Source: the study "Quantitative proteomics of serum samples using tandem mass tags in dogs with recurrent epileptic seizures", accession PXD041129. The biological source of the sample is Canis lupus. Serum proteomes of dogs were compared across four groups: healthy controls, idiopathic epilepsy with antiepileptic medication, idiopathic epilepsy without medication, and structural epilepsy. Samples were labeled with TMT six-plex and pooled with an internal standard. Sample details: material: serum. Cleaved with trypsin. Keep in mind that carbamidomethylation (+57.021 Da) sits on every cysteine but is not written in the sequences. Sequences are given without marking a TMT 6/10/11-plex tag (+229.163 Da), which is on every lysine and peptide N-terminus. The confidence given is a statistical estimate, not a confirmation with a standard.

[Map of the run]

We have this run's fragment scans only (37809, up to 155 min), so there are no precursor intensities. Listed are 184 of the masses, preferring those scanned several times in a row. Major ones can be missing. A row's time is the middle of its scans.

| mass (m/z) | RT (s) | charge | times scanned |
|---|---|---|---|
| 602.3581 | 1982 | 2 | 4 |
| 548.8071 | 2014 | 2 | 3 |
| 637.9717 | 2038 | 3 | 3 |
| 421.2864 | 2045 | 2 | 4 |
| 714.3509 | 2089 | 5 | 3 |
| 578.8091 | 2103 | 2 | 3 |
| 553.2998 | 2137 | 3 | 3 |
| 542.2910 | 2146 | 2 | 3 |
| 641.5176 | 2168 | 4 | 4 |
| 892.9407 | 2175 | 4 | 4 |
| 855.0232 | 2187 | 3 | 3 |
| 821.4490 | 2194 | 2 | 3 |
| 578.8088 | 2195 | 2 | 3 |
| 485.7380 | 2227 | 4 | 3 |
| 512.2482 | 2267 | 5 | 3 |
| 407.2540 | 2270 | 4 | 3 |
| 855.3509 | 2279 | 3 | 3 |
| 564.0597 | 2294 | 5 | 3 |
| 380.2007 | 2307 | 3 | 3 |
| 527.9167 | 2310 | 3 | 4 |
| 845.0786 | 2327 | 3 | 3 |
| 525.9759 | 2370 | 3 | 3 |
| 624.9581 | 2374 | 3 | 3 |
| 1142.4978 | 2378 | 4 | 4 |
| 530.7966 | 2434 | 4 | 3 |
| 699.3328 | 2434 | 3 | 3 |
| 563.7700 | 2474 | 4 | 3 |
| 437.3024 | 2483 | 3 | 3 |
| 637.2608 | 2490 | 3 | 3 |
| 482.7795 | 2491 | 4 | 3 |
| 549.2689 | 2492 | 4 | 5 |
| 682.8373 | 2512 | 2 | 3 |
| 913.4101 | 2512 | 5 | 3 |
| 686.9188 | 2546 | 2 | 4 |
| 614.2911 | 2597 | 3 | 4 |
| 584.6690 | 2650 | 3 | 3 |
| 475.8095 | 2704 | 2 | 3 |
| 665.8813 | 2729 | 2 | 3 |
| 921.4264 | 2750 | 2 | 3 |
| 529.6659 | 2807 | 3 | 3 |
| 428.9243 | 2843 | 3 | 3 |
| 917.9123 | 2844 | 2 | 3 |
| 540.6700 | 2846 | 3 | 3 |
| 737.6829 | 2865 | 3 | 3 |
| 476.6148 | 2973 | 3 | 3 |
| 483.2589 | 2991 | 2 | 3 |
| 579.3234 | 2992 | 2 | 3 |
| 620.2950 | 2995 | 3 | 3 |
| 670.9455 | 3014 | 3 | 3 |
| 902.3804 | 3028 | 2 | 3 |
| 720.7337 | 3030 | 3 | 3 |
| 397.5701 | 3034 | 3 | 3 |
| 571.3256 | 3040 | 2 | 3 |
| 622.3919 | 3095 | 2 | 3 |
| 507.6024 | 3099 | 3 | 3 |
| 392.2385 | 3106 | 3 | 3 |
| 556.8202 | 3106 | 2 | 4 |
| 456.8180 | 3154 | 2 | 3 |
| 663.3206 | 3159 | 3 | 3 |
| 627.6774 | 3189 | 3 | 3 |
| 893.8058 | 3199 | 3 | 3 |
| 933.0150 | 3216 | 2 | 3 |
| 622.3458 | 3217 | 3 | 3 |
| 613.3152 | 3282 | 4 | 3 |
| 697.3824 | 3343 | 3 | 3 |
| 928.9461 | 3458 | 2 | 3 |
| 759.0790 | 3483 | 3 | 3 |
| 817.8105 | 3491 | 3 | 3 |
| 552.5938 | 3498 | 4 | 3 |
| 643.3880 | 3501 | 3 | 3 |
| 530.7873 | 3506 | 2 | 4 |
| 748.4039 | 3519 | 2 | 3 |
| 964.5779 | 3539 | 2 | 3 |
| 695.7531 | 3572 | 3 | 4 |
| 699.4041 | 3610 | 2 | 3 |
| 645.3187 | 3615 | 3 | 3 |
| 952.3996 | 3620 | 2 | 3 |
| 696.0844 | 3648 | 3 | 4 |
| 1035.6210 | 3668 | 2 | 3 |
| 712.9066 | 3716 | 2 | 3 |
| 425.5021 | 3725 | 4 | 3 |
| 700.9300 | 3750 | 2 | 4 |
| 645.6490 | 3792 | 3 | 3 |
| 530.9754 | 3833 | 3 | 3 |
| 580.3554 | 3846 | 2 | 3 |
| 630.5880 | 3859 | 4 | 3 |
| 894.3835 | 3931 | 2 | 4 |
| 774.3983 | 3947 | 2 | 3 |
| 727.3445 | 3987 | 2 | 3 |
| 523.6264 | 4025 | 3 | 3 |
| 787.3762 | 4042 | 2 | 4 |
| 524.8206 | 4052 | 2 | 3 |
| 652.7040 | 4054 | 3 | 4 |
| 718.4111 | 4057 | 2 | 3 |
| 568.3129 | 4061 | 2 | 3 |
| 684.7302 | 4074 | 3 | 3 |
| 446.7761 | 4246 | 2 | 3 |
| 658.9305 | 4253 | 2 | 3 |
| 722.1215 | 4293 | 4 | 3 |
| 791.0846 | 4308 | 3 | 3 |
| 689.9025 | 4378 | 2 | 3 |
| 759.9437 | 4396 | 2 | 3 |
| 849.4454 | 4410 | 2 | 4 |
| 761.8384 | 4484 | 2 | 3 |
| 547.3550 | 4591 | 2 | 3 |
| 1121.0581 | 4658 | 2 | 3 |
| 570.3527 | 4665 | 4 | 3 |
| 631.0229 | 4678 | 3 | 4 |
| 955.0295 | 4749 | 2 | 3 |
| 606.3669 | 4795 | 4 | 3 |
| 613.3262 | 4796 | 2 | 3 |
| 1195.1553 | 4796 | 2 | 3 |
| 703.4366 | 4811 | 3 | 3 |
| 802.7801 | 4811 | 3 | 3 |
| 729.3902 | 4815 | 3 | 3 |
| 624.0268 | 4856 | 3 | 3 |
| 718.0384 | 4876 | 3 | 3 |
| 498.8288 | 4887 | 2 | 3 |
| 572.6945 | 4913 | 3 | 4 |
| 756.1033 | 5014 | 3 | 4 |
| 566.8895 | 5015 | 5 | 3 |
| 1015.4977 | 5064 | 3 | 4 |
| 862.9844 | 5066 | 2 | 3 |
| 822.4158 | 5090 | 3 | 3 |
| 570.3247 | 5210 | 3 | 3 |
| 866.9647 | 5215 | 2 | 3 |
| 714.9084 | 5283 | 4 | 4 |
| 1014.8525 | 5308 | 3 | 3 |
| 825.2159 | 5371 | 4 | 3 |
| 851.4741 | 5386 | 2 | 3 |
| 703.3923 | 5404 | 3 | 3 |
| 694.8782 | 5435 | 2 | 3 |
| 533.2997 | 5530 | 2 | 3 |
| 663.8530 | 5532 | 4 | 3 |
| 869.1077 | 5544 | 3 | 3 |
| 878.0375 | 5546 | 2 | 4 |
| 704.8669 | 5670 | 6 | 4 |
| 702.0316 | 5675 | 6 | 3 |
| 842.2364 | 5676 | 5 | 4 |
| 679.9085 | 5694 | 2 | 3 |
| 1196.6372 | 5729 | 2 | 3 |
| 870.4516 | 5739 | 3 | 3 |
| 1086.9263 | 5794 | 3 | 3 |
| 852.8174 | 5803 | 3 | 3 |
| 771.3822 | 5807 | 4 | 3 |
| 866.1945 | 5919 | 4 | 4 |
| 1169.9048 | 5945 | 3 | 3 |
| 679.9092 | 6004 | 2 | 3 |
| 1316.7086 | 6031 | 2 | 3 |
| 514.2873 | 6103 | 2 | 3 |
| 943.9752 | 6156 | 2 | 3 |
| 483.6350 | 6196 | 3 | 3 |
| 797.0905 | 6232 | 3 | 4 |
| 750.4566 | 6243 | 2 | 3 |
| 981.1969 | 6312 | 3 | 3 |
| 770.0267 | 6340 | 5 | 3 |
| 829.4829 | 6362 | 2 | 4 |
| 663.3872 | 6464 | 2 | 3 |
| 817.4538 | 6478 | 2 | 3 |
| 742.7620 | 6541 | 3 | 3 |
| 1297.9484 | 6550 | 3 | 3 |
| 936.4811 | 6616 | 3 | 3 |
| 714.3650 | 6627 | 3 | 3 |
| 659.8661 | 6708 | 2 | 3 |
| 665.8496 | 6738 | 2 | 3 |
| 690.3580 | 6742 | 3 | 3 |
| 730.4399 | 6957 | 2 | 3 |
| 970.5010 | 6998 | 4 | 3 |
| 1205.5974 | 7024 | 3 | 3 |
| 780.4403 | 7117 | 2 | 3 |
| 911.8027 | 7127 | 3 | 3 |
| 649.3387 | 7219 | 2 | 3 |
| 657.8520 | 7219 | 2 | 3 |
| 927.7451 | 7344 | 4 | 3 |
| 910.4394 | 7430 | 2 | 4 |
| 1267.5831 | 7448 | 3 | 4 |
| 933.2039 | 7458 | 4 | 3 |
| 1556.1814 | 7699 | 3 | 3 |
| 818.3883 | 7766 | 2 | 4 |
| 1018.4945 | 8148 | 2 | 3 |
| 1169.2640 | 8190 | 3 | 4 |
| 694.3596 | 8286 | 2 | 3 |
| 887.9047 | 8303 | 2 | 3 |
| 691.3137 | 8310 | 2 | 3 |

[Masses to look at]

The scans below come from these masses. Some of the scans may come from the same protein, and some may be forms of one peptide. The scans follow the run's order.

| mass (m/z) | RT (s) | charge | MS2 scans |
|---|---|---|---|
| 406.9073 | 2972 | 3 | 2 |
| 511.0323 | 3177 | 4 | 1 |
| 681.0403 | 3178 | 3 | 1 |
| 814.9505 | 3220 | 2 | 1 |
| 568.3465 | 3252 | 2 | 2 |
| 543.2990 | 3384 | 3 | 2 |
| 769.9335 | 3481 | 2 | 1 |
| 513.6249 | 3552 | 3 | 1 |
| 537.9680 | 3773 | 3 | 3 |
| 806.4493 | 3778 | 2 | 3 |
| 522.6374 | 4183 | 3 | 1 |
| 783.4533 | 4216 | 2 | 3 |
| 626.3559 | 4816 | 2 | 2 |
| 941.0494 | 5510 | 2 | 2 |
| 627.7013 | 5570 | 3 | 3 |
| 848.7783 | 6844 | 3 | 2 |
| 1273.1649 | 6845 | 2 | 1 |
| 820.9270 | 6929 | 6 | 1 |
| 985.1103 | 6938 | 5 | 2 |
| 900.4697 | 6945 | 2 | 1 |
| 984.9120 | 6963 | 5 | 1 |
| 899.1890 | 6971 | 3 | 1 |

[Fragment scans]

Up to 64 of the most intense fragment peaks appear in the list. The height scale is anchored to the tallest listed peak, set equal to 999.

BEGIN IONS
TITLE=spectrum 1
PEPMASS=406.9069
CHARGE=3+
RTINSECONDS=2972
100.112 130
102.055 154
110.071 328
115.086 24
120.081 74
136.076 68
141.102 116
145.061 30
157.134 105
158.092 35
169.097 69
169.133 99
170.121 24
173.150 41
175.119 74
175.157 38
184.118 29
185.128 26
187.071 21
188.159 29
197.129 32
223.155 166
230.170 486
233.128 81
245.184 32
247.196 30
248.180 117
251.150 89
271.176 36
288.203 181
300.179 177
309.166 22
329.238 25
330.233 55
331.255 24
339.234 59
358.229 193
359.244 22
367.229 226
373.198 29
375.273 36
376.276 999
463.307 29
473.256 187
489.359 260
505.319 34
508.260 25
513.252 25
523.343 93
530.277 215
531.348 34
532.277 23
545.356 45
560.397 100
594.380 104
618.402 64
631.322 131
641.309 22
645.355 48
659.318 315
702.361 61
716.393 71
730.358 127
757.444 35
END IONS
Candidates, best first:
#1 QN[+0.9840]GEALK, near certain, 99%
Source protein: Ig-like domain-containing protein (A0A8C0Q5S7)
Peaks accounted for:
102.06 imm(E)
230.17 tag ion
245.18 y2++
330.23 a1
358.23 b1
376.28 y1
473.26 b2
489.36 y2
513.25 b3-NH3
530.28 b3
560.40 y3
631.32 a4
641.31 b4-H2O
659.32 b4
702.36 a5
730.36 b5

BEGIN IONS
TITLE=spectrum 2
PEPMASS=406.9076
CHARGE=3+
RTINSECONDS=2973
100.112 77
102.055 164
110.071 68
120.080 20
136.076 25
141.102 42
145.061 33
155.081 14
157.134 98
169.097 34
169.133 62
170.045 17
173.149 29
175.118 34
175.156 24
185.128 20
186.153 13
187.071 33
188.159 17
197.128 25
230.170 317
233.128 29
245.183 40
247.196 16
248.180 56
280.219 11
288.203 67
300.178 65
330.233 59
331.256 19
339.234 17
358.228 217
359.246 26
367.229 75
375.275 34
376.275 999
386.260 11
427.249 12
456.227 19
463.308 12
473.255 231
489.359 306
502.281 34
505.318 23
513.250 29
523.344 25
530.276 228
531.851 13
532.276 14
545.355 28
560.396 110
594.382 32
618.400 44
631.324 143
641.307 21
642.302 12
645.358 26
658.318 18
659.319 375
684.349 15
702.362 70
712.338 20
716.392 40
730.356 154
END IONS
The same precursor as scan 1 and at about the same time. Shared peaks include scan 1's b2, b3, b4, b5, y1, y2, y2++ and y3.
Candidates, best first:
#1 QN[+0.9840]GEALK, near certain, 99%
Source protein: Ig-like domain-containing protein (A0A8C0Q5S7)
Peaks accounted for:
102.06 imm(E)
157.13 AL-CO internal
185.13 AL internal
187.07 GE internal
230.17 tag ion
245.18 y2++
330.23 a1
358.23 b1
359.25 y1-NH3
376.28 y1
456.23 b2-NH3
473.26 b2
489.36 y2
502.28 a3
513.25 b3-NH3
530.28 b3
560.40 y3
631.32 a4
641.31 b4-H2O
659.32 b4
702.36 a5
730.36 b5

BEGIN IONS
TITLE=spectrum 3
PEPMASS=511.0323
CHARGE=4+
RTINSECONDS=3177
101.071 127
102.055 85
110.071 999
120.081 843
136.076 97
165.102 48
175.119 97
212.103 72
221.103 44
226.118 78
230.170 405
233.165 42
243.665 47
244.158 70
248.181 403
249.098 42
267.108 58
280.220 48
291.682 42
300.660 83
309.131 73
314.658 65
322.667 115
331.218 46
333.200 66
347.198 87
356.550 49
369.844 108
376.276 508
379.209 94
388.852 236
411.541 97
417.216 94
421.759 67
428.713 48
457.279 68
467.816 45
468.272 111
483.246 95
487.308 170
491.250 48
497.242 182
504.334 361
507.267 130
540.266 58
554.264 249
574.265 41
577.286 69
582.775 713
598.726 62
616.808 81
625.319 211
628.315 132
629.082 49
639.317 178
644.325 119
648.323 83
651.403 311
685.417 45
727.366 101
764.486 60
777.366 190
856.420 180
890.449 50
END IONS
Candidates, best first:
#1 TCHVEHNGIIFQK, near certain, 99%
Source protein: Ig-like domain-containing protein (A0A8C0Q5S7)
Peaks accounted for:
101.07 imm(Q)
102.06 imm(E)
110.07 imm(H)
120.08 imm(F)
230.17 tag ion
244.16 y2-NH3++
249.10 EH-H2O internal
267.11 EH internal
309.13 HNG internal
314.66 b3++
331.22 b1
369.84 b7+++
376.28 y1
388.85 b8+++
428.71 b5++
487.31 y2-NH3
491.25 b2
497.24 b6++
504.33 y2
554.26 b7++
574.27 b8-NH3++
582.78 b8++
639.32 b9++
651.40 y3
764.49 y4
856.42 b5

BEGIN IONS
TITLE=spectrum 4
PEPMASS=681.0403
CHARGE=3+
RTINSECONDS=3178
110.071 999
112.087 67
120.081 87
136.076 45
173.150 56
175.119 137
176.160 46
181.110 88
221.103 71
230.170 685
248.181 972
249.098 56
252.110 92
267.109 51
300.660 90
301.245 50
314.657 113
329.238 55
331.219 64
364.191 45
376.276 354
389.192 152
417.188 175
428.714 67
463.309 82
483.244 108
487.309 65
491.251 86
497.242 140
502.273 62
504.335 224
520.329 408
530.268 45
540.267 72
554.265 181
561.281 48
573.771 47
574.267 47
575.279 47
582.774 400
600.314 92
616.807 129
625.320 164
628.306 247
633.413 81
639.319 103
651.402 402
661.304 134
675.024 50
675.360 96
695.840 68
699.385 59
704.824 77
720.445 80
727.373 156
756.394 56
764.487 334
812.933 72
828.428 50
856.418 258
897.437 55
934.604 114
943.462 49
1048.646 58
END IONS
Same neutral mass as scan 3, in a different charge state and at about the same time. Shared peaks include that scan's b6++, b7++, b8++, b9++, y1, y2, y3 and y4.
Candidates, best first:
#1 TCHVEHNGIIFQK, near certain, 99%
Source protein: Ig-like domain-containing protein (A0A8C0Q5S7)
Peaks accounted for:
110.07 imm(H)
120.08 imm(F)
230.17 tag ion
249.10 EH-H2O internal
252.11 HN internal
267.11 EH internal
314.66 b3++
331.22 b1
364.19 b4++
376.28 y1
428.71 b5++
487.31 y2-NH3
491.25 b2
497.24 b6++
504.34 y2
554.27 b7++
573.77 b8-H2O++
574.27 b8-NH3++
582.77 b8++
600.31 a3
628.31 b3
639.32 b9++
651.40 y3
675.36 prec-NH3+++
699.39 a4
727.37 b4
764.49 y4
828.43 a5
856.42 b5
934.60 y6
1048.65 y7

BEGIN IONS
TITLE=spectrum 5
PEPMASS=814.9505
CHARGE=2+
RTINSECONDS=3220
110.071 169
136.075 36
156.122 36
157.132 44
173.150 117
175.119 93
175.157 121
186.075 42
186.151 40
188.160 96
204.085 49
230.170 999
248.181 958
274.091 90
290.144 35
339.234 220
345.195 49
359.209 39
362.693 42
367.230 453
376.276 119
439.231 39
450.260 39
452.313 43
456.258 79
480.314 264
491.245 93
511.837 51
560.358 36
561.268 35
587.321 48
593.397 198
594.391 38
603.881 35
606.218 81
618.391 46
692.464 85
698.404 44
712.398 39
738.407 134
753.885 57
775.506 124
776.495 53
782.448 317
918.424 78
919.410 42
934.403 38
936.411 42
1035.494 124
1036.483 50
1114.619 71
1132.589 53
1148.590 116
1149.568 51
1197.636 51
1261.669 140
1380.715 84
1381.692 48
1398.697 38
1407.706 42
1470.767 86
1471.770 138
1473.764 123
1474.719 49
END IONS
Candidates, best first:
#1 HM[+15.9949]PSVYVLPPSR with an M+1 precursor, toss-up, 45%
Source protein: Ig-like domain-containing protein (A0A8C0Q5S7), if the peptide is right
Peaks accounted for:
110.07 imm(H)
136.08 imm(Y)
175.12 y1
230.17 tag ion
339.23 a1
359.21 y3
367.23 b1
439.23 y4-NH3
456.26 y4
782.45 prec-CH4SO++
1114.62 y10
1261.67 y11

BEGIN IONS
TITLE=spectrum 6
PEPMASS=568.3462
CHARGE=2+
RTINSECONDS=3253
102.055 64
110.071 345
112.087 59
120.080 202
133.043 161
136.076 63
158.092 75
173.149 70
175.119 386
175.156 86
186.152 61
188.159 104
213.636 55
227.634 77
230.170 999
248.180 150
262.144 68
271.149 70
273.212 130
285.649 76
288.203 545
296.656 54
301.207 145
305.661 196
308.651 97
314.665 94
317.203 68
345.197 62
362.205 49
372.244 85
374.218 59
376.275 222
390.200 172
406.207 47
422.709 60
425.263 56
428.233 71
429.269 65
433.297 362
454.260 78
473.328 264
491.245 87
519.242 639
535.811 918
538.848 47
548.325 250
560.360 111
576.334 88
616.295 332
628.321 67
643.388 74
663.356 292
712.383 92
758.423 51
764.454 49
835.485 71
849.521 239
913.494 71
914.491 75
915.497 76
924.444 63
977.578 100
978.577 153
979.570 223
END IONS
Candidates, best first:
#1 AAGFSPK, likely, 80%
Source protein: Ig-like domain-containing protein (A0A8C0Q5S7), if the peptide is right
Peaks accounted for:
120.08 imm(F)
230.17 tag ion
273.21 a1
301.21 b1
372.24 b2
374.22 y5-NH3++
376.28 y1
429.27 b3
473.33 y2
560.36 y3
576.33 b4
764.45 y5
835.49 y6

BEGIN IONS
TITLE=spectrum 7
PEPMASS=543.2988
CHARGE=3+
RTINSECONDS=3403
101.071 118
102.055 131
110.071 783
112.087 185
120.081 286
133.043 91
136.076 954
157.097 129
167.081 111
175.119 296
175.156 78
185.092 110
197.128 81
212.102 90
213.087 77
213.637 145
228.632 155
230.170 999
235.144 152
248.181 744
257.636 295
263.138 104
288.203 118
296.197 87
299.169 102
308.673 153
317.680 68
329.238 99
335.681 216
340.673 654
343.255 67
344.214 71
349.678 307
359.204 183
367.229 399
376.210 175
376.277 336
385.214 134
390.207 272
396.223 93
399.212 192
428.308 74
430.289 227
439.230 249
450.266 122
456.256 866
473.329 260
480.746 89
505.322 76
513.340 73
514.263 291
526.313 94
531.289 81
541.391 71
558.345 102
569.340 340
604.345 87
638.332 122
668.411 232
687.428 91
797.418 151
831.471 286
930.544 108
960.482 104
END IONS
Candidates, best first:
#1 HM[+15.9949]PSVYVLPPSR, near certain, 99%
Source protein: Ig-like domain-containing protein (A0A8C0Q5S7)
Peaks accounted for:
110.07 imm(H)
112.09 imm(R-NH3)
136.08 imm(Y)
157.10 PS-CO internal
167.08 PS-H2O internal
175.12 y1
185.09 PS internal
228.63 y4++
230.17 tag ion
235.14 VY-CO internal
257.64 b2++
263.14 VY internal
340.67 b4-H2O++
349.68 b4++
359.20 y3
367.23 b1
390.21 b5-H2O++
399.21 b5++
439.23 y4-NH3
450.27 b2-CH4SO
456.26 y4
480.75 b6++
514.26 b2
569.34 y5
668.41 y6
797.42 b5
831.47 y7
930.54 y8
960.48 b6

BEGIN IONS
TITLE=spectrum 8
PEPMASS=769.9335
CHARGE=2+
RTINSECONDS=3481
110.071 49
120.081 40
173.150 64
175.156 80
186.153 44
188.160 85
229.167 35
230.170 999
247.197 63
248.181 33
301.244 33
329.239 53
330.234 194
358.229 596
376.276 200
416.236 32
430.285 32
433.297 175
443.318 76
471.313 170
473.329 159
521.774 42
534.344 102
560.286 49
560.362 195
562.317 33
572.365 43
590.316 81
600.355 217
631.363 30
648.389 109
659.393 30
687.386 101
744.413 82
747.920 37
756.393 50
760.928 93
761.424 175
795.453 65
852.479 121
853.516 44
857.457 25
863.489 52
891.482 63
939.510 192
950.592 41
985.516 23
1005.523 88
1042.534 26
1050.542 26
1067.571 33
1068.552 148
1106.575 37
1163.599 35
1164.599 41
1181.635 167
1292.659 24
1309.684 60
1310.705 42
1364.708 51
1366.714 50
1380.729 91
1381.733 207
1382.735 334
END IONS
Candidates, best first:
#1 QIESGFNTGK, near certain, 99%
Source protein: Ig-like domain-containing protein (A0A8C0Q5S7)
Peaks accounted for:
120.08 imm(F)
230.17 tag ion
330.23 a1
358.23 b1
376.28 y1
433.30 y2
443.32 a2
471.31 b2
534.34 y3
572.37 a3
600.36 b3
631.36 y4-NH3
648.39 y4
659.39 a4
687.39 b4
744.41 b5
760.93 prec-H2O++
761.42 prec-NH3++
795.45 y5
852.48 y6
863.49 a6
891.48 b6
939.51 y7
1005.52 b7
1050.54 y8-H2O
1068.55 y8
1106.58 b8
1163.60 b9
1164.60 b9 iso1
1181.64 y9

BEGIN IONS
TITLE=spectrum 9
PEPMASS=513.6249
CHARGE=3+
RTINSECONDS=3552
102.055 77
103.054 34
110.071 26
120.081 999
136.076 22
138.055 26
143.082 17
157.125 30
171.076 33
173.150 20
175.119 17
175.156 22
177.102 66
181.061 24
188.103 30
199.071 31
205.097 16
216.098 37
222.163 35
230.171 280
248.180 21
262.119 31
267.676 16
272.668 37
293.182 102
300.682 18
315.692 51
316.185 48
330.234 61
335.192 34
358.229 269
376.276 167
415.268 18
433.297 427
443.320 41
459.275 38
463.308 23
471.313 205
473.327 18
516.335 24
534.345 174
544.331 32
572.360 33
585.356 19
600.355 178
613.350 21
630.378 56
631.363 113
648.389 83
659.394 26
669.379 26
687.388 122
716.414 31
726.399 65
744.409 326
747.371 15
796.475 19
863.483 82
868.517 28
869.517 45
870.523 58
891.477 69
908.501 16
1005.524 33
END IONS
The same neutral mass as scan 8, at another charge. Shared peaks include scan 8's b4, b5, b6, b7, y1, y2, y3 and y4.
Candidates, best first:
#1 QIESGFNTGK, near certain, 99%
Source protein: Ig-like domain-containing protein (A0A8C0Q5S7)
Peaks accounted for:
102.06 imm(E)
120.08 imm(F)
177.10 GF-CO internal
188.10 NT-CO internal
205.10 GF internal
216.10 NT internal
230.17 tag ion
262.12 FN internal
267.68 y3++
315.69 y4-H2O++
316.19 y4-NH3++
330.23 a1
358.23 b1
376.28 y1
433.30 y2
443.32 a2
471.31 b2
516.34 y3-H2O
534.35 y3
572.36 a3
600.36 b3
630.38 y4-H2O
631.36 y4-NH3
648.39 y4
659.39 a4
669.38 b4-H2O
687.39 b4
716.41 a5
726.40 b5-H2O
744.41 b5
863.48 a6
891.48 b6
1005.52 b7

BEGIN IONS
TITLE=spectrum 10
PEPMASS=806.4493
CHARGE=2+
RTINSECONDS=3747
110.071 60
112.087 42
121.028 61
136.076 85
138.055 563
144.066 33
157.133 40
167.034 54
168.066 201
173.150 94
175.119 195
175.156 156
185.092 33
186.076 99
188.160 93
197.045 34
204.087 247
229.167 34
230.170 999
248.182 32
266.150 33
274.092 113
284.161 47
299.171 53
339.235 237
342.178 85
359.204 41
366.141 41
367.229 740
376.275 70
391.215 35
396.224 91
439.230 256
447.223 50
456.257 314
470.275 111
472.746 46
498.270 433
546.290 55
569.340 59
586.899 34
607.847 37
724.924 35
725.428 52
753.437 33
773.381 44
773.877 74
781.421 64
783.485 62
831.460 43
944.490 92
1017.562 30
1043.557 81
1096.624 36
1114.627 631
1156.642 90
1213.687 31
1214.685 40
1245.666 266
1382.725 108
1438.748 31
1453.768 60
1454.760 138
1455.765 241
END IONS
Relative to scan 7, the neutral mass is about 15.99 Da lighter. Recurring here: that scan's b1, y1, y3, y4 and y5. Moved by the same mass, divided by the ion's charge: that scan's b2 to 498.27, b5 to 781.42, b6 to 944.49, b6++ to 472.75.
Candidates, best first:
#1 HMPSVYVLPPSR, near certain, 99%
Source protein: Ig-like domain-containing protein (A0A8C0Q5S7)
Peaks accounted for:
110.07 imm(H)
112.09 imm(R-NH3)
136.08 imm(Y)
175.12 y1
185.09 PS internal
230.17 tag ion
266.15 PSV-H2O internal
284.16 PSV internal
339.24 a1
342.18 y3-NH3
359.20 y3
367.23 b1
439.23 y4-NH3
447.22 PSVY internal
456.26 y4
470.28 a2
472.75 b6++
498.27 b2
546.29 PSVYV internal
569.34 y5
781.42 b5
944.49 b6
1017.56 y9
1043.56 b7
1096.62 y10-H2O
1114.63 y10
1156.64 b8
1245.67 y11

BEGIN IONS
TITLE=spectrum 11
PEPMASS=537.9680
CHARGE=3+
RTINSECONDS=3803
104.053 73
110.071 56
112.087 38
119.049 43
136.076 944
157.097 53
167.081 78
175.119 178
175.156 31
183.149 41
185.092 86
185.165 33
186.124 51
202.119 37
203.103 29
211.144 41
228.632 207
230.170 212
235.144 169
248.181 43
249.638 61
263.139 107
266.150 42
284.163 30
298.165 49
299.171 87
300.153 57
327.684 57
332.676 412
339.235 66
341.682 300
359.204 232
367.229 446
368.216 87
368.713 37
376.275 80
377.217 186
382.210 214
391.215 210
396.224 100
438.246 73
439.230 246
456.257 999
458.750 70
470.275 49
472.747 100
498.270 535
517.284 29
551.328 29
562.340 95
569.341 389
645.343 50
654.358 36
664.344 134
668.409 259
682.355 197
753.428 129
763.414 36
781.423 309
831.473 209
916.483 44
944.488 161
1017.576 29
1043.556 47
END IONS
Same neutral mass as scan 10, in a different charge state. The peaks in common include scan 10's b6, b6++, b7, y1, y3, y4, y5 and y9.
Candidates, best first:
#1 HMPSVYVLPPSR, near certain, 99%
Source protein: Ig-like domain-containing protein (A0A8C0Q5S7)
Peaks accounted for:
104.05 imm(M)
110.07 imm(H)
112.09 imm(R-NH3)
136.08 imm(Y)
157.10 PS-CO internal
167.08 PS-H2O internal
175.12 y1
183.15 LP-CO internal
185.09 PS internal
211.14 LP internal
228.63 y4++
230.17 tag ion
235.14 VY-CO internal
249.64 b2++
263.14 VY internal
266.15 PSV-H2O internal
284.16 PSV internal
298.17 b3++
332.68 b4-H2O++
339.24 a1
341.68 b4++
359.20 y3
367.23 b1
382.21 b5-H2O++
391.22 b5++
438.25 y4-H2O
439.23 y4-NH3
456.26 y4
470.28 a2
472.75 b6++
498.27 b2
551.33 y5-H2O
569.34 y5
654.36 a4
664.34 b4-H2O
668.41 y6
682.36 b4
753.43 a5
763.41 b5-H2O
781.42 b5
831.47 y7
944.49 b6
1017.58 y9
1043.56 b7

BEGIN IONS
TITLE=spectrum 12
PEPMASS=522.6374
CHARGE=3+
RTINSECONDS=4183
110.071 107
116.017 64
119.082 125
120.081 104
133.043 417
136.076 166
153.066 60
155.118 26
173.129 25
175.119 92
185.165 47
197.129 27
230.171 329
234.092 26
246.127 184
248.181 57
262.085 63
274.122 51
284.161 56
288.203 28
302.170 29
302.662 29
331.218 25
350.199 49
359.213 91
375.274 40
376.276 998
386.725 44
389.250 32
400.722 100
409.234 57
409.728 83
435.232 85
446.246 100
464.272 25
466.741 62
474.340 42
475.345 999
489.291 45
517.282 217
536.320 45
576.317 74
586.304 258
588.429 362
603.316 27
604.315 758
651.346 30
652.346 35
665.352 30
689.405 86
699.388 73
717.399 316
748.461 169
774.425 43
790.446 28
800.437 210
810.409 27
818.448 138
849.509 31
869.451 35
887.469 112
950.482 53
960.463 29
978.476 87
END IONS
Candidates, best first:
#1 ESASLTCLVK, near certain, 99%
Source protein: Ig-like domain-containing protein (A0A8C0Q5S7)
Peaks accounted for:
133.04 imm(C(cam))
230.17 tag ion
234.09 TC-CO internal
246.13 CL-CO internal
262.09 TC internal
274.12 CL internal
284.16 SLT-H2O internal
302.17 SLT internal
331.22 a1
359.21 b1
376.28 y1
446.25 b2
475.35 y2
489.29 a3
517.28 b3
576.32 a4
586.30 b4-H2O
588.43 y3
604.32 b4
689.41 a5
699.39 b5-H2O
717.40 b5
748.46 y4
790.45 a6
800.44 b6-H2O
818.45 b6
849.51 y5
950.48 a7
960.46 b7-H2O
978.48 b7

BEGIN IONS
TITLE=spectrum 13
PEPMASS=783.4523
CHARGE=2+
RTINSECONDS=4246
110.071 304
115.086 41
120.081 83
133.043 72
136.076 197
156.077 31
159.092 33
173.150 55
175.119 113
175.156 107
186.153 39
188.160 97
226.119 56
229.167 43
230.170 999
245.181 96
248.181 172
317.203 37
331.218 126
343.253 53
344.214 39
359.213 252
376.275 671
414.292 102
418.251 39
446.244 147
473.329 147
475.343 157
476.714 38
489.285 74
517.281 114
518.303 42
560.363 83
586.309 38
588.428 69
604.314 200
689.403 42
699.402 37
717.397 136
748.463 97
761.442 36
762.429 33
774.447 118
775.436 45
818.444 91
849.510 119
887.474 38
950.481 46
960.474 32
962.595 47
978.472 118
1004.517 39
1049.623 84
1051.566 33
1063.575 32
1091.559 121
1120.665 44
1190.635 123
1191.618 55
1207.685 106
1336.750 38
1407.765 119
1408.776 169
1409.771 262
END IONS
Same neutral mass as scan 12, in a different charge state. Shared peaks include scan 12's b5, b6, b7, y1, y2, y3, y4 and y5.
Candidates, best first:
#1 ESASLTCLVK, near certain, 99%
Source protein: Ig-like domain-containing protein (A0A8C0Q5S7)
Peaks accounted for:
133.04 imm(C(cam))
230.17 tag ion
331.22 a1
359.21 b1
376.28 y1
418.25 a2
446.24 b2
475.34 y2
489.29 a3
517.28 b3
586.31 b4-H2O
588.43 y3
604.31 b4
689.40 a5
717.40 b5
748.46 y4
774.45 prec-H2O++
818.44 b6
849.51 y5
950.48 a7
960.47 b7-H2O
962.60 y6
978.47 b7
1049.62 y7
1091.56 b8
1120.67 y8
1190.64 b9
1207.69 y9

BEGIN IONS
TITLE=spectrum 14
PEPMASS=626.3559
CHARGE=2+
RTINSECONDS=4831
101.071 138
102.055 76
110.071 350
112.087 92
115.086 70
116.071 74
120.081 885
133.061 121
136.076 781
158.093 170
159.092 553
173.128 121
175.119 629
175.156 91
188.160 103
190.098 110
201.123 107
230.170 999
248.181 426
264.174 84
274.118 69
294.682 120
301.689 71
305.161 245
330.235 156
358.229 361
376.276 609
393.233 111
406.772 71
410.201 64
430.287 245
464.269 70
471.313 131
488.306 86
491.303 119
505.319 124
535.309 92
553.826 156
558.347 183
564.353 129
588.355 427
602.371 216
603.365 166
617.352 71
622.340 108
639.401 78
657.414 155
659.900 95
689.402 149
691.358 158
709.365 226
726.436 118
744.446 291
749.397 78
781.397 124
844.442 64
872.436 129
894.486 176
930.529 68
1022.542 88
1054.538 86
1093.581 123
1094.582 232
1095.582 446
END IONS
Candidates, best first:
#1 QISVSWFR, near certain, 99%
Source protein: Ig-like domain-containing protein (A0A8C0Q5S7)
Peaks accounted for:
101.07 imm(Q)
112.09 imm(R-NH3)
120.08 imm(F)
158.09 y1-NH3
159.09 imm(W)
175.12 y1
230.17 tag ion
305.16 y2-NH3
330.24 a1
358.23 b1
471.31 b2
558.35 b3
617.35 prec-H2O++
639.40 b4-H2O
657.41 b4
726.44 b5-H2O
744.45 b5
781.40 y6
894.49 y7
930.53 b6

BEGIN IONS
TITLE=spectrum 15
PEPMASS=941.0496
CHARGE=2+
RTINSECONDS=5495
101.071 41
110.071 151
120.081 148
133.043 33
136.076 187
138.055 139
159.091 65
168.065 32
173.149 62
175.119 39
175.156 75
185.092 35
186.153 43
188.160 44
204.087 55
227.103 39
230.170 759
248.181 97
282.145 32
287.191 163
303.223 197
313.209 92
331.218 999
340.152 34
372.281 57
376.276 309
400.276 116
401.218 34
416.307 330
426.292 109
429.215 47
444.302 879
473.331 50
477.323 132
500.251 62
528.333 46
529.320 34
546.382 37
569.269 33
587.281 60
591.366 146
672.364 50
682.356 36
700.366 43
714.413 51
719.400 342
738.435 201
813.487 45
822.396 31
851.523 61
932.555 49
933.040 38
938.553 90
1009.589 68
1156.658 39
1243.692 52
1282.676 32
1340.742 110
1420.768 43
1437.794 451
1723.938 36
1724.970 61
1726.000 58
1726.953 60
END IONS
Candidates, best first:
#1 TIPPSFASIFNTK, near certain, 99%
Source protein: Ig-like domain-containing protein (A0A8C0Q5S7)
Peaks accounted for:
120.08 imm(F)
185.09 PS internal
230.17 tag ion
282.15 PPS internal
303.22 a1
331.22 b1
376.28 y1
416.31 a2
426.29 b2-H2O
429.22 PPSF internal
444.30 b2
477.32 y2
500.25 PPSFA internal
587.28 PPSFAS internal
591.37 y3
719.40 y11++
738.44 y4
851.52 y5
938.55 y6
1009.59 y7
1156.66 y8
1243.69 y9
1340.74 y10
1420.77 y11-NH3
1437.79 y11

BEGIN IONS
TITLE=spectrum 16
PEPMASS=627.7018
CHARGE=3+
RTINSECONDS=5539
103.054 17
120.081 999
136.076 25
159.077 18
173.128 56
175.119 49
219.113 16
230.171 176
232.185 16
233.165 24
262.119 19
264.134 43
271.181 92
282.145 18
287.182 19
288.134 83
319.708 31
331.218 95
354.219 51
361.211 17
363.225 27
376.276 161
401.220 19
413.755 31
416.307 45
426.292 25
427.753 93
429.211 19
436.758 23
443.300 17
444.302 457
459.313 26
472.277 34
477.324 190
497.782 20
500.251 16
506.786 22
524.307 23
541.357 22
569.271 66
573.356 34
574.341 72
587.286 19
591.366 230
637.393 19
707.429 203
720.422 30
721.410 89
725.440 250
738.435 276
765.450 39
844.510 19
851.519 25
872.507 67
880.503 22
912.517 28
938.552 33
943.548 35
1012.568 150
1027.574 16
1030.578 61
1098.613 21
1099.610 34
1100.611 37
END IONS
The same neutral mass as scan 15, in a different charge state. Shared peaks include that scan's b1, b2, y1, y2, y3, y4, y5 and y6.
Candidates, best first:
#1 TIPPSFASIFNTK, near certain, 99%
Source protein: Ig-like domain-containing protein (A0A8C0Q5S7)
Peaks accounted for:
120.08 imm(F)
159.08 AS internal
219.11 FA internal
230.17 tag ion
262.12 FN internal
264.13 PPS-H2O internal
282.15 PPS internal
287.18 y3-H2O++
331.22 b1
361.21 y4-NH3++
376.28 y1
416.31 a2
426.29 b2-H2O
429.21 PPSF internal
444.30 b2
459.31 y2-H2O
477.32 y2
500.25 PPSFA internal
541.36 b3
573.36 y3-H2O
574.34 y3-NH3
587.29 PPSFAS internal
591.37 y3
707.43 b5-H2O
720.42 y4-H2O
721.41 y4-NH3
725.44 b5
738.44 y4
844.51 a6
851.52 y5
872.51 b6
938.55 y6
943.55 b7
1012.57 b8-H2O
1030.58 b8

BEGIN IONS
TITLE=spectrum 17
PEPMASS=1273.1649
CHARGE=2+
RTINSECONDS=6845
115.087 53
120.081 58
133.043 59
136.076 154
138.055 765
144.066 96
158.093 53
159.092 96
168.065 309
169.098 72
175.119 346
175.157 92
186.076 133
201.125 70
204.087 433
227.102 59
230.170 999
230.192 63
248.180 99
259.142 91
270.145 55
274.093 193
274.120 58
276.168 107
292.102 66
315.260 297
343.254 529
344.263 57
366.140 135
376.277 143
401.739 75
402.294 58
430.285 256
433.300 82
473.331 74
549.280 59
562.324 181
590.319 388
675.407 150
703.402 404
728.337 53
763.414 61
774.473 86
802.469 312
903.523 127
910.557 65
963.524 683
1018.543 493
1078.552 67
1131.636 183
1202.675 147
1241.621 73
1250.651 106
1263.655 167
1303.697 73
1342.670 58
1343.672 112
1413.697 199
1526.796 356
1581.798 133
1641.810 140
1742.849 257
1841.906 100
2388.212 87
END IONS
Candidates, best first:
#1 LSCLVTDLATYDSLTISWTR with an M+1 precursor, near certain, 99%
Source protein: Ig-like domain-containing protein (A0A8C0Q5S7)
Peaks accounted for:
133.04 imm(C(cam))
136.08 imm(Y)
158.09 y1-NH3
159.09 imm(W)
175.12 y1
201.13 VT internal
230.17 tag ion
259.14 y2-NH3
274.12 CL internal
276.17 y2
315.26 a1
343.25 b1
402.29 a2
430.29 b2
549.28 y4
562.32 a3
590.32 b3
675.41 a4
703.40 b4
763.41 y6
774.47 a5
802.47 b5
903.52 b6
963.52 y8
1018.54 b7
1078.55 y9
1131.64 b8
1202.68 b9
1241.62 y10
1263.66 prec-H2O++
1303.70 b10
1342.67 y11
1343.67 y11 iso1
1413.70 y12
1526.80 y13
1581.80 b12
1641.81 y14
1742.85 y15
1841.91 y16

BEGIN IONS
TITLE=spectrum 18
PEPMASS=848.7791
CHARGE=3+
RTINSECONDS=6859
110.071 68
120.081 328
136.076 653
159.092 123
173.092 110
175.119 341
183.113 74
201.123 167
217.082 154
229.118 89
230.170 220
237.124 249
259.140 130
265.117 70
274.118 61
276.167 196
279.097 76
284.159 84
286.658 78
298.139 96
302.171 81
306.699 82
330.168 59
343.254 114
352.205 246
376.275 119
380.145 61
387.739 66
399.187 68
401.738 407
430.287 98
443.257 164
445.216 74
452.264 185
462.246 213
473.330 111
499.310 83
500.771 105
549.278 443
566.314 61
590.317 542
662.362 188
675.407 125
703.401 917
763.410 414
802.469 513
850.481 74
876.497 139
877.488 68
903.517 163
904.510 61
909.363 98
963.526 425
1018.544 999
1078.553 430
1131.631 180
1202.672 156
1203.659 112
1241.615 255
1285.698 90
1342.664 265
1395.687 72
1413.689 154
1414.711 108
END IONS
Candidates, best first:
#1 LSCLVTDLATYDSLTISWTR, near certain, 99%
Source protein: Ig-like domain-containing protein (A0A8C0Q5S7)
Peaks accounted for:
136.08 imm(Y)
159.09 imm(W)
173.09 AT internal
175.12 y1
183.11 VT-H2O internal
201.12 VT internal
217.08 TD internal
229.12 DL internal
230.17 tag ion
237.12 TY-CO internal
259.14 y2-NH3
265.12 TY internal
274.12 SW internal
276.17 y2
279.10 YD internal
284.16 SLT-H2O internal
302.17 SLT internal
330.17 TDL internal
343.25 b1
380.15 TYD internal
430.29 b2
445.22 y3-NH3
462.25 y3
549.28 y4
590.32 b3
662.36 y5
675.41 a4
703.40 b4
763.41 y6
802.47 b5
876.50 y7
903.52 b6
963.53 y8
1018.54 b7
1078.55 y9
1131.63 b8
1202.67 b9
1241.62 y10
1285.70 b10-H2O
1342.66 y11
1395.69 y12-H2O
1413.69 y12

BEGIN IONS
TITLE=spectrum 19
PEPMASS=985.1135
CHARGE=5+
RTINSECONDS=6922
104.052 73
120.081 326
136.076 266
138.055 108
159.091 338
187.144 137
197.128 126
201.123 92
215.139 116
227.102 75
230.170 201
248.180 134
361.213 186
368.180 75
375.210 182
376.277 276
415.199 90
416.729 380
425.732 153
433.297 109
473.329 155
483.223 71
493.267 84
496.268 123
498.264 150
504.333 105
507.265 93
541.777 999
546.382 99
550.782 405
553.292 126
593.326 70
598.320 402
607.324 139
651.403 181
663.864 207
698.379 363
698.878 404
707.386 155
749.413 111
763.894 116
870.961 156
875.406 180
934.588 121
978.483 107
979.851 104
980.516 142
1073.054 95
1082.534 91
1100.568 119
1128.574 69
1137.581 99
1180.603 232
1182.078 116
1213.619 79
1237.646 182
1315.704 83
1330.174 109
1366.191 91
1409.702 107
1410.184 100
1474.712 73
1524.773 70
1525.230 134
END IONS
Candidates, best first:
#1 EHGPVTYSILSMLTITESAWLSQSVFTCHVEHN[+0.9840]GIIFQK with an M+2 precursor, likely, 70%
#2 EHGPVTYSILSMLTITESAWLSQSVFTCHVEHNGIIFQK with an M+3 precursor, long shot, 15%
A deamidated peptide is hard to tell from a heavier isotope of the unmodified one.
Source protein: Ig-like domain-containing protein (A0A8C0Q5S7)
Peaks accounted for under the best match:
104.05 imm(M)
120.08 imm(F)
136.08 imm(Y)
159.09 imm(W)
187.14 LT-CO internal
197.13 PV internal
201.12 VT internal
215.14 LT internal
230.17 tag ion
375.21 b5++
376.28 y1
416.73 b6-H2O++
425.73 b6++
496.27 b2
498.26 b7-H2O++
504.33 y2
507.27 b7++
541.78 b8-H2O++
550.78 b8++
553.29 b3
598.32 b9-H2O++
607.32 b9++
651.40 y3
663.86 b10++
698.38 b11-H2O++
698.88 b11-H2O++ iso1
707.39 b11++
749.41 b5
763.89 b12-H2O++
870.96 b14-H2O++
934.59 y6
980.52 y14++
1082.53 b8-H2O
1100.57 b8
1128.57 y17-H2O++
1137.58 y17++
1213.62 b9
1237.65 y19++
1315.70 y9
1366.19 y21++
1409.70 y22++
1524.77 y24++

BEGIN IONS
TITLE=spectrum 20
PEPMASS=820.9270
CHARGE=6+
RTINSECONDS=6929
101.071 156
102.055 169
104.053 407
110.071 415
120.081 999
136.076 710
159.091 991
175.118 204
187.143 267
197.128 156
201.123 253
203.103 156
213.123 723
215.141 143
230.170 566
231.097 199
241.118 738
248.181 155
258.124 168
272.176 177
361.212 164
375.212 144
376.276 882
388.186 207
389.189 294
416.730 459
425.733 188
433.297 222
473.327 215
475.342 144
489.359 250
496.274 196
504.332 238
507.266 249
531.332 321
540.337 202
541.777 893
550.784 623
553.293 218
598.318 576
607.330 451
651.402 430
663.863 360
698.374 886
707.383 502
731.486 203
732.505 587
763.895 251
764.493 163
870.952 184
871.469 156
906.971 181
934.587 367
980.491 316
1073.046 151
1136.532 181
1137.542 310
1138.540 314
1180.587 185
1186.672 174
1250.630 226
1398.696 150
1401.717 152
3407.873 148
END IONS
Candidates, best first:
#1 EHGPVTYSILSMLTITESAWLSQSVFTCHVEHN[+0.9840]GIIFQK with an M+1 precursor, very likely, 90%
Source protein: Ig-like domain-containing protein (A0A8C0Q5S7)
Peaks accounted for:
101.07 imm(Q)
102.06 imm(E)
104.05 imm(M)
110.07 imm(H)
120.08 imm(F)
136.08 imm(Y)
159.09 imm(W)
187.14 LT-CO internal
197.13 PV internal
201.12 VT internal
203.10 TE-CO internal
215.14 LT internal
230.17 tag ion
231.10 TE internal
258.12 AW internal
375.21 b5++
376.28 y1
416.73 b6-H2O++
425.73 b6++
496.27 b2
504.33 y2
507.27 b7++
541.78 b8-H2O++
550.78 b8++
553.29 b3
598.32 b9-H2O++
607.33 b9++
651.40 y3
663.86 b10++
698.37 b11-H2O++
707.38 b11++
763.90 b12-H2O++
764.49 y4
870.95 b14-H2O++
906.97 y13++
934.59 y6
980.49 y14++
1186.67 y8

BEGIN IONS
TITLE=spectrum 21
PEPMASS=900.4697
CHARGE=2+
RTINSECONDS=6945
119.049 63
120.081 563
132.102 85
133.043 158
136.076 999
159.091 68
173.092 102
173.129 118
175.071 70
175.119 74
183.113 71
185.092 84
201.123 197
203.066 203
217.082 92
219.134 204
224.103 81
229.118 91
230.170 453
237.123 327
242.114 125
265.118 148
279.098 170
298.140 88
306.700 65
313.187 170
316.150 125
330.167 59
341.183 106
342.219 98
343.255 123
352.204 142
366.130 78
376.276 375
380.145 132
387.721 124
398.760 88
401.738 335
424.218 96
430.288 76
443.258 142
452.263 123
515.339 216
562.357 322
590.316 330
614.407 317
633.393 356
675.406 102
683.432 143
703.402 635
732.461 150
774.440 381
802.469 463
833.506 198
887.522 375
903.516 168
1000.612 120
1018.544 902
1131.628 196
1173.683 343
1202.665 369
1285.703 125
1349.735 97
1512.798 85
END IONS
Against scan 18, this peptide measures about 744.39 Da lighter. The peaks in common include that scan's b2, b3, b4, b5, b6, b7, b8 and b9. Shifted by that mass: that scan's y7 to 132.10 (y1 here), y8 to 219.13 (y2 here).
Candidates, best first:
#1 LSCLVTDLATYDSL, near certain, 99%
Source protein: Ig-like domain-containing protein (A0A8C0Q5S7)
Peaks accounted for:
132.10 y1
133.04 imm(C(cam))
136.08 imm(Y)
201.12 y2-H2O
219.13 y2
230.17 tag ion
316.15 y3-H2O
330.17 TDL internal
343.26 b1
366.13 YDS internal
380.15 TYD internal
430.29 b2
590.32 b3
675.41 a4
703.40 b4
802.47 b5
903.52 b6
1018.54 b7
1131.63 b8
1202.67 b9
1285.70 b10-H2O

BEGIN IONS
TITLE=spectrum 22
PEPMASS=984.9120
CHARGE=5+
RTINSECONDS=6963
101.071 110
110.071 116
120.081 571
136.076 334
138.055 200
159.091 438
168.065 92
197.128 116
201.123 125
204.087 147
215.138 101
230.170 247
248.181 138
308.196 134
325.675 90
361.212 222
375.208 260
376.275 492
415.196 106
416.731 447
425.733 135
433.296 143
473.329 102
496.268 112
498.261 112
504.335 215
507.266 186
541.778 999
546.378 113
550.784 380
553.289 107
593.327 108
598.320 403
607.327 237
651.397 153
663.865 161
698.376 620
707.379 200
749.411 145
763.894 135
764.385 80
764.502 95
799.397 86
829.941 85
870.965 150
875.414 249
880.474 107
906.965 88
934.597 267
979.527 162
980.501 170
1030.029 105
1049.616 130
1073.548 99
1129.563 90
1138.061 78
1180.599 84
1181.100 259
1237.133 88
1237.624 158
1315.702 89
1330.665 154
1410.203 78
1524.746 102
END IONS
Candidates, best first:
#1 EHGPVTYSILSMLTITESAWLSQSVFTCHVEHN[+0.9840]GIIFQK with an M+1 precursor, very likely, 90%
Source protein: Ig-like domain-containing protein (A0A8C0Q5S7)
Peaks accounted for:
101.07 imm(Q)
110.07 imm(H)
120.08 imm(F)
136.08 imm(Y)
159.09 imm(W)
197.13 PV internal
201.12 VT internal
215.14 LT internal
230.17 tag ion
325.68 b4++
375.21 b5++
376.28 y1
416.73 b6-H2O++
425.73 b6++
496.27 b2
498.26 b7-H2O++
504.34 y2
507.27 b7++
541.78 b8-H2O++
550.78 b8++
553.29 b3
598.32 b9-H2O++
607.33 b9++
651.40 y3
663.87 b10++
698.38 b11-H2O++
707.38 b11++
749.41 b5
763.89 b12-H2O++
764.50 y4
870.97 b14-H2O++
906.97 y13++
934.60 y6
980.50 y14++
1030.03 y15++
1049.62 y7
1073.55 y16++
1181.10 y18++
1237.62 y19++
1315.70 y9
1330.67 y20++
1524.75 y24++

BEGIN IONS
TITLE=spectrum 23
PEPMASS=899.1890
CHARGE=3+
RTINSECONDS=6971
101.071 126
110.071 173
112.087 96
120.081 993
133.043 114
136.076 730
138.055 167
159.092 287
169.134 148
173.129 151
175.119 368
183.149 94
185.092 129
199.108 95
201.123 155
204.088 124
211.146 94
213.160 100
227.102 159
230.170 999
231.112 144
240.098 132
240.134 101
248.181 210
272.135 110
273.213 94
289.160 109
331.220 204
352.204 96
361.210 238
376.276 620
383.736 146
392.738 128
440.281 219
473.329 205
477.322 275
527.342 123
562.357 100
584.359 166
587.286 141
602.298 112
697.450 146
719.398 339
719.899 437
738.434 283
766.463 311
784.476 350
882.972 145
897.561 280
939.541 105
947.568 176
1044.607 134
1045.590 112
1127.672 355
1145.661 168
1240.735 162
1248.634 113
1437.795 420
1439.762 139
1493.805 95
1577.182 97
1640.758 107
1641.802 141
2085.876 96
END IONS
Relative to scan 15, the neutral mass is about 814.46 Da heavier. Shared peaks include scan 15's b1, y1, y2, y4, y11 and y11++.
Candidates, best first:
#1 TPVGISIFTIPPSFASIFNTK, near certain, 99%
Source protein: Ig-like domain-containing protein (A0A8C0Q5S7)
Peaks accounted for:
120.08 imm(F)
230.17 tag ion
331.22 b1
361.21 y4-NH3++
376.28 y1
477.32 y2
527.34 b3
584.36 b4
587.29 PPSFAS internal
697.45 b5
719.40 y11++
719.90 y11++ iso1
738.43 y4
766.46 b6-H2O
784.48 b6
897.56 b7
1127.67 b9-H2O
1145.66 b9
1240.74 b10-H2O
1437.80 y11

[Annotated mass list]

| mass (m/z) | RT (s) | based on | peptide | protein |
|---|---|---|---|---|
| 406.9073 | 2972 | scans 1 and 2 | QN[+0.9840]GEALK | Ig-like domain-containing protein (A0A8C0Q5S7) |
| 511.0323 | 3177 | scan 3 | TCHVEHNGIIFQK | Ig-like domain-containing protein (A0A8C0Q5S7) |
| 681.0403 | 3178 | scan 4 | TCHVEHNGIIFQK | Ig-like domain-containing protein (A0A8C0Q5S7) |
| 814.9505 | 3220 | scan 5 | HM[+15.9949]PSVYVLPPSR with an M+1 precursor (only a guess) | Ig-like domain-containing protein (A0A8C0Q5S7), if the peptide is right |
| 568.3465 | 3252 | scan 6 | AAGFSPK (uncertain) | Ig-like domain-containing protein (A0A8C0Q5S7), if the peptide is right |
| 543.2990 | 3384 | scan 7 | HM[+15.9949]PSVYVLPPSR | Ig-like domain-containing protein (A0A8C0Q5S7) |
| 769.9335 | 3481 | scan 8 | QIESGFNTGK | Ig-like domain-containing protein (A0A8C0Q5S7) |
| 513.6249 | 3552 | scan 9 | QIESGFNTGK | Ig-like domain-containing protein (A0A8C0Q5S7) |
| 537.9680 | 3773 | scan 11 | HMPSVYVLPPSR | Ig-like domain-containing protein (A0A8C0Q5S7) |
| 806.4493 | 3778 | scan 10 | HMPSVYVLPPSR | Ig-like domain-containing protein (A0A8C0Q5S7) |
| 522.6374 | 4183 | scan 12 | ESASLTCLVK | Ig-like domain-containing protein (A0A8C0Q5S7) |
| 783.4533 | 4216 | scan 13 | ESASLTCLVK | Ig-like domain-containing protein (A0A8C0Q5S7) |
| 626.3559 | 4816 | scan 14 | QISVSWFR | Ig-like domain-containing protein (A0A8C0Q5S7) |
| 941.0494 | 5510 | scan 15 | TIPPSFASIFNTK | Ig-like domain-containing protein (A0A8C0Q5S7) |
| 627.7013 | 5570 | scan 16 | TIPPSFASIFNTK | Ig-like domain-containing protein (A0A8C0Q5S7) |
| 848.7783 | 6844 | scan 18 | LSCLVTDLATYDSLTISWTR | Ig-like domain-containing protein (A0A8C0Q5S7) |
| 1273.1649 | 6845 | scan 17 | LSCLVTDLATYDSLTISWTR with an M+1 precursor | Ig-like domain-containing protein (A0A8C0Q5S7) |
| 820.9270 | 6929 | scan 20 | EHGPVTYSILSMLTITESAWLSQSVFTCHVEHN[+0.9840]GIIFQK with an M+1 precursor | Ig-like domain-containing protein (A0A8C0Q5S7) |
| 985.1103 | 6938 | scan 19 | EHGPVTYSILSMLTITESAWLSQSVFTCHVEHN[+0.9840]GIIFQK with an M+2 precursor (uncertain) | Ig-like domain-containing protein (A0A8C0Q5S7) |
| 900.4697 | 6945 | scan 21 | LSCLVTDLATYDSL | Ig-like domain-containing protein (A0A8C0Q5S7) |
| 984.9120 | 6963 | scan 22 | EHGPVTYSILSMLTITESAWLSQSVFTCHVEHN[+0.9840]GIIFQK with an M+1 precursor | Ig-like domain-containing protein (A0A8C0Q5S7) |
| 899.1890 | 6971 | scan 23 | TPVGISIFTIPPSFASIFNTK | Ig-like domain-containing protein (A0A8C0Q5S7) |

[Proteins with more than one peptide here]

- Scans 1, 2, 3, 4, 7, 8, 9, 10, 11, 12, 13, 14, 15, 16, 17, 18, 19, 20, 21, 22 and 23: 11 peptides of Ig-like domain-containing protein (A0A8C0Q5S7). These scans cover residues 121-128, 132-141, 148-186, 196-216, 220-246, 305-316 and 323-332 of its 485 residues. Scans 5 and 6 may belong here too.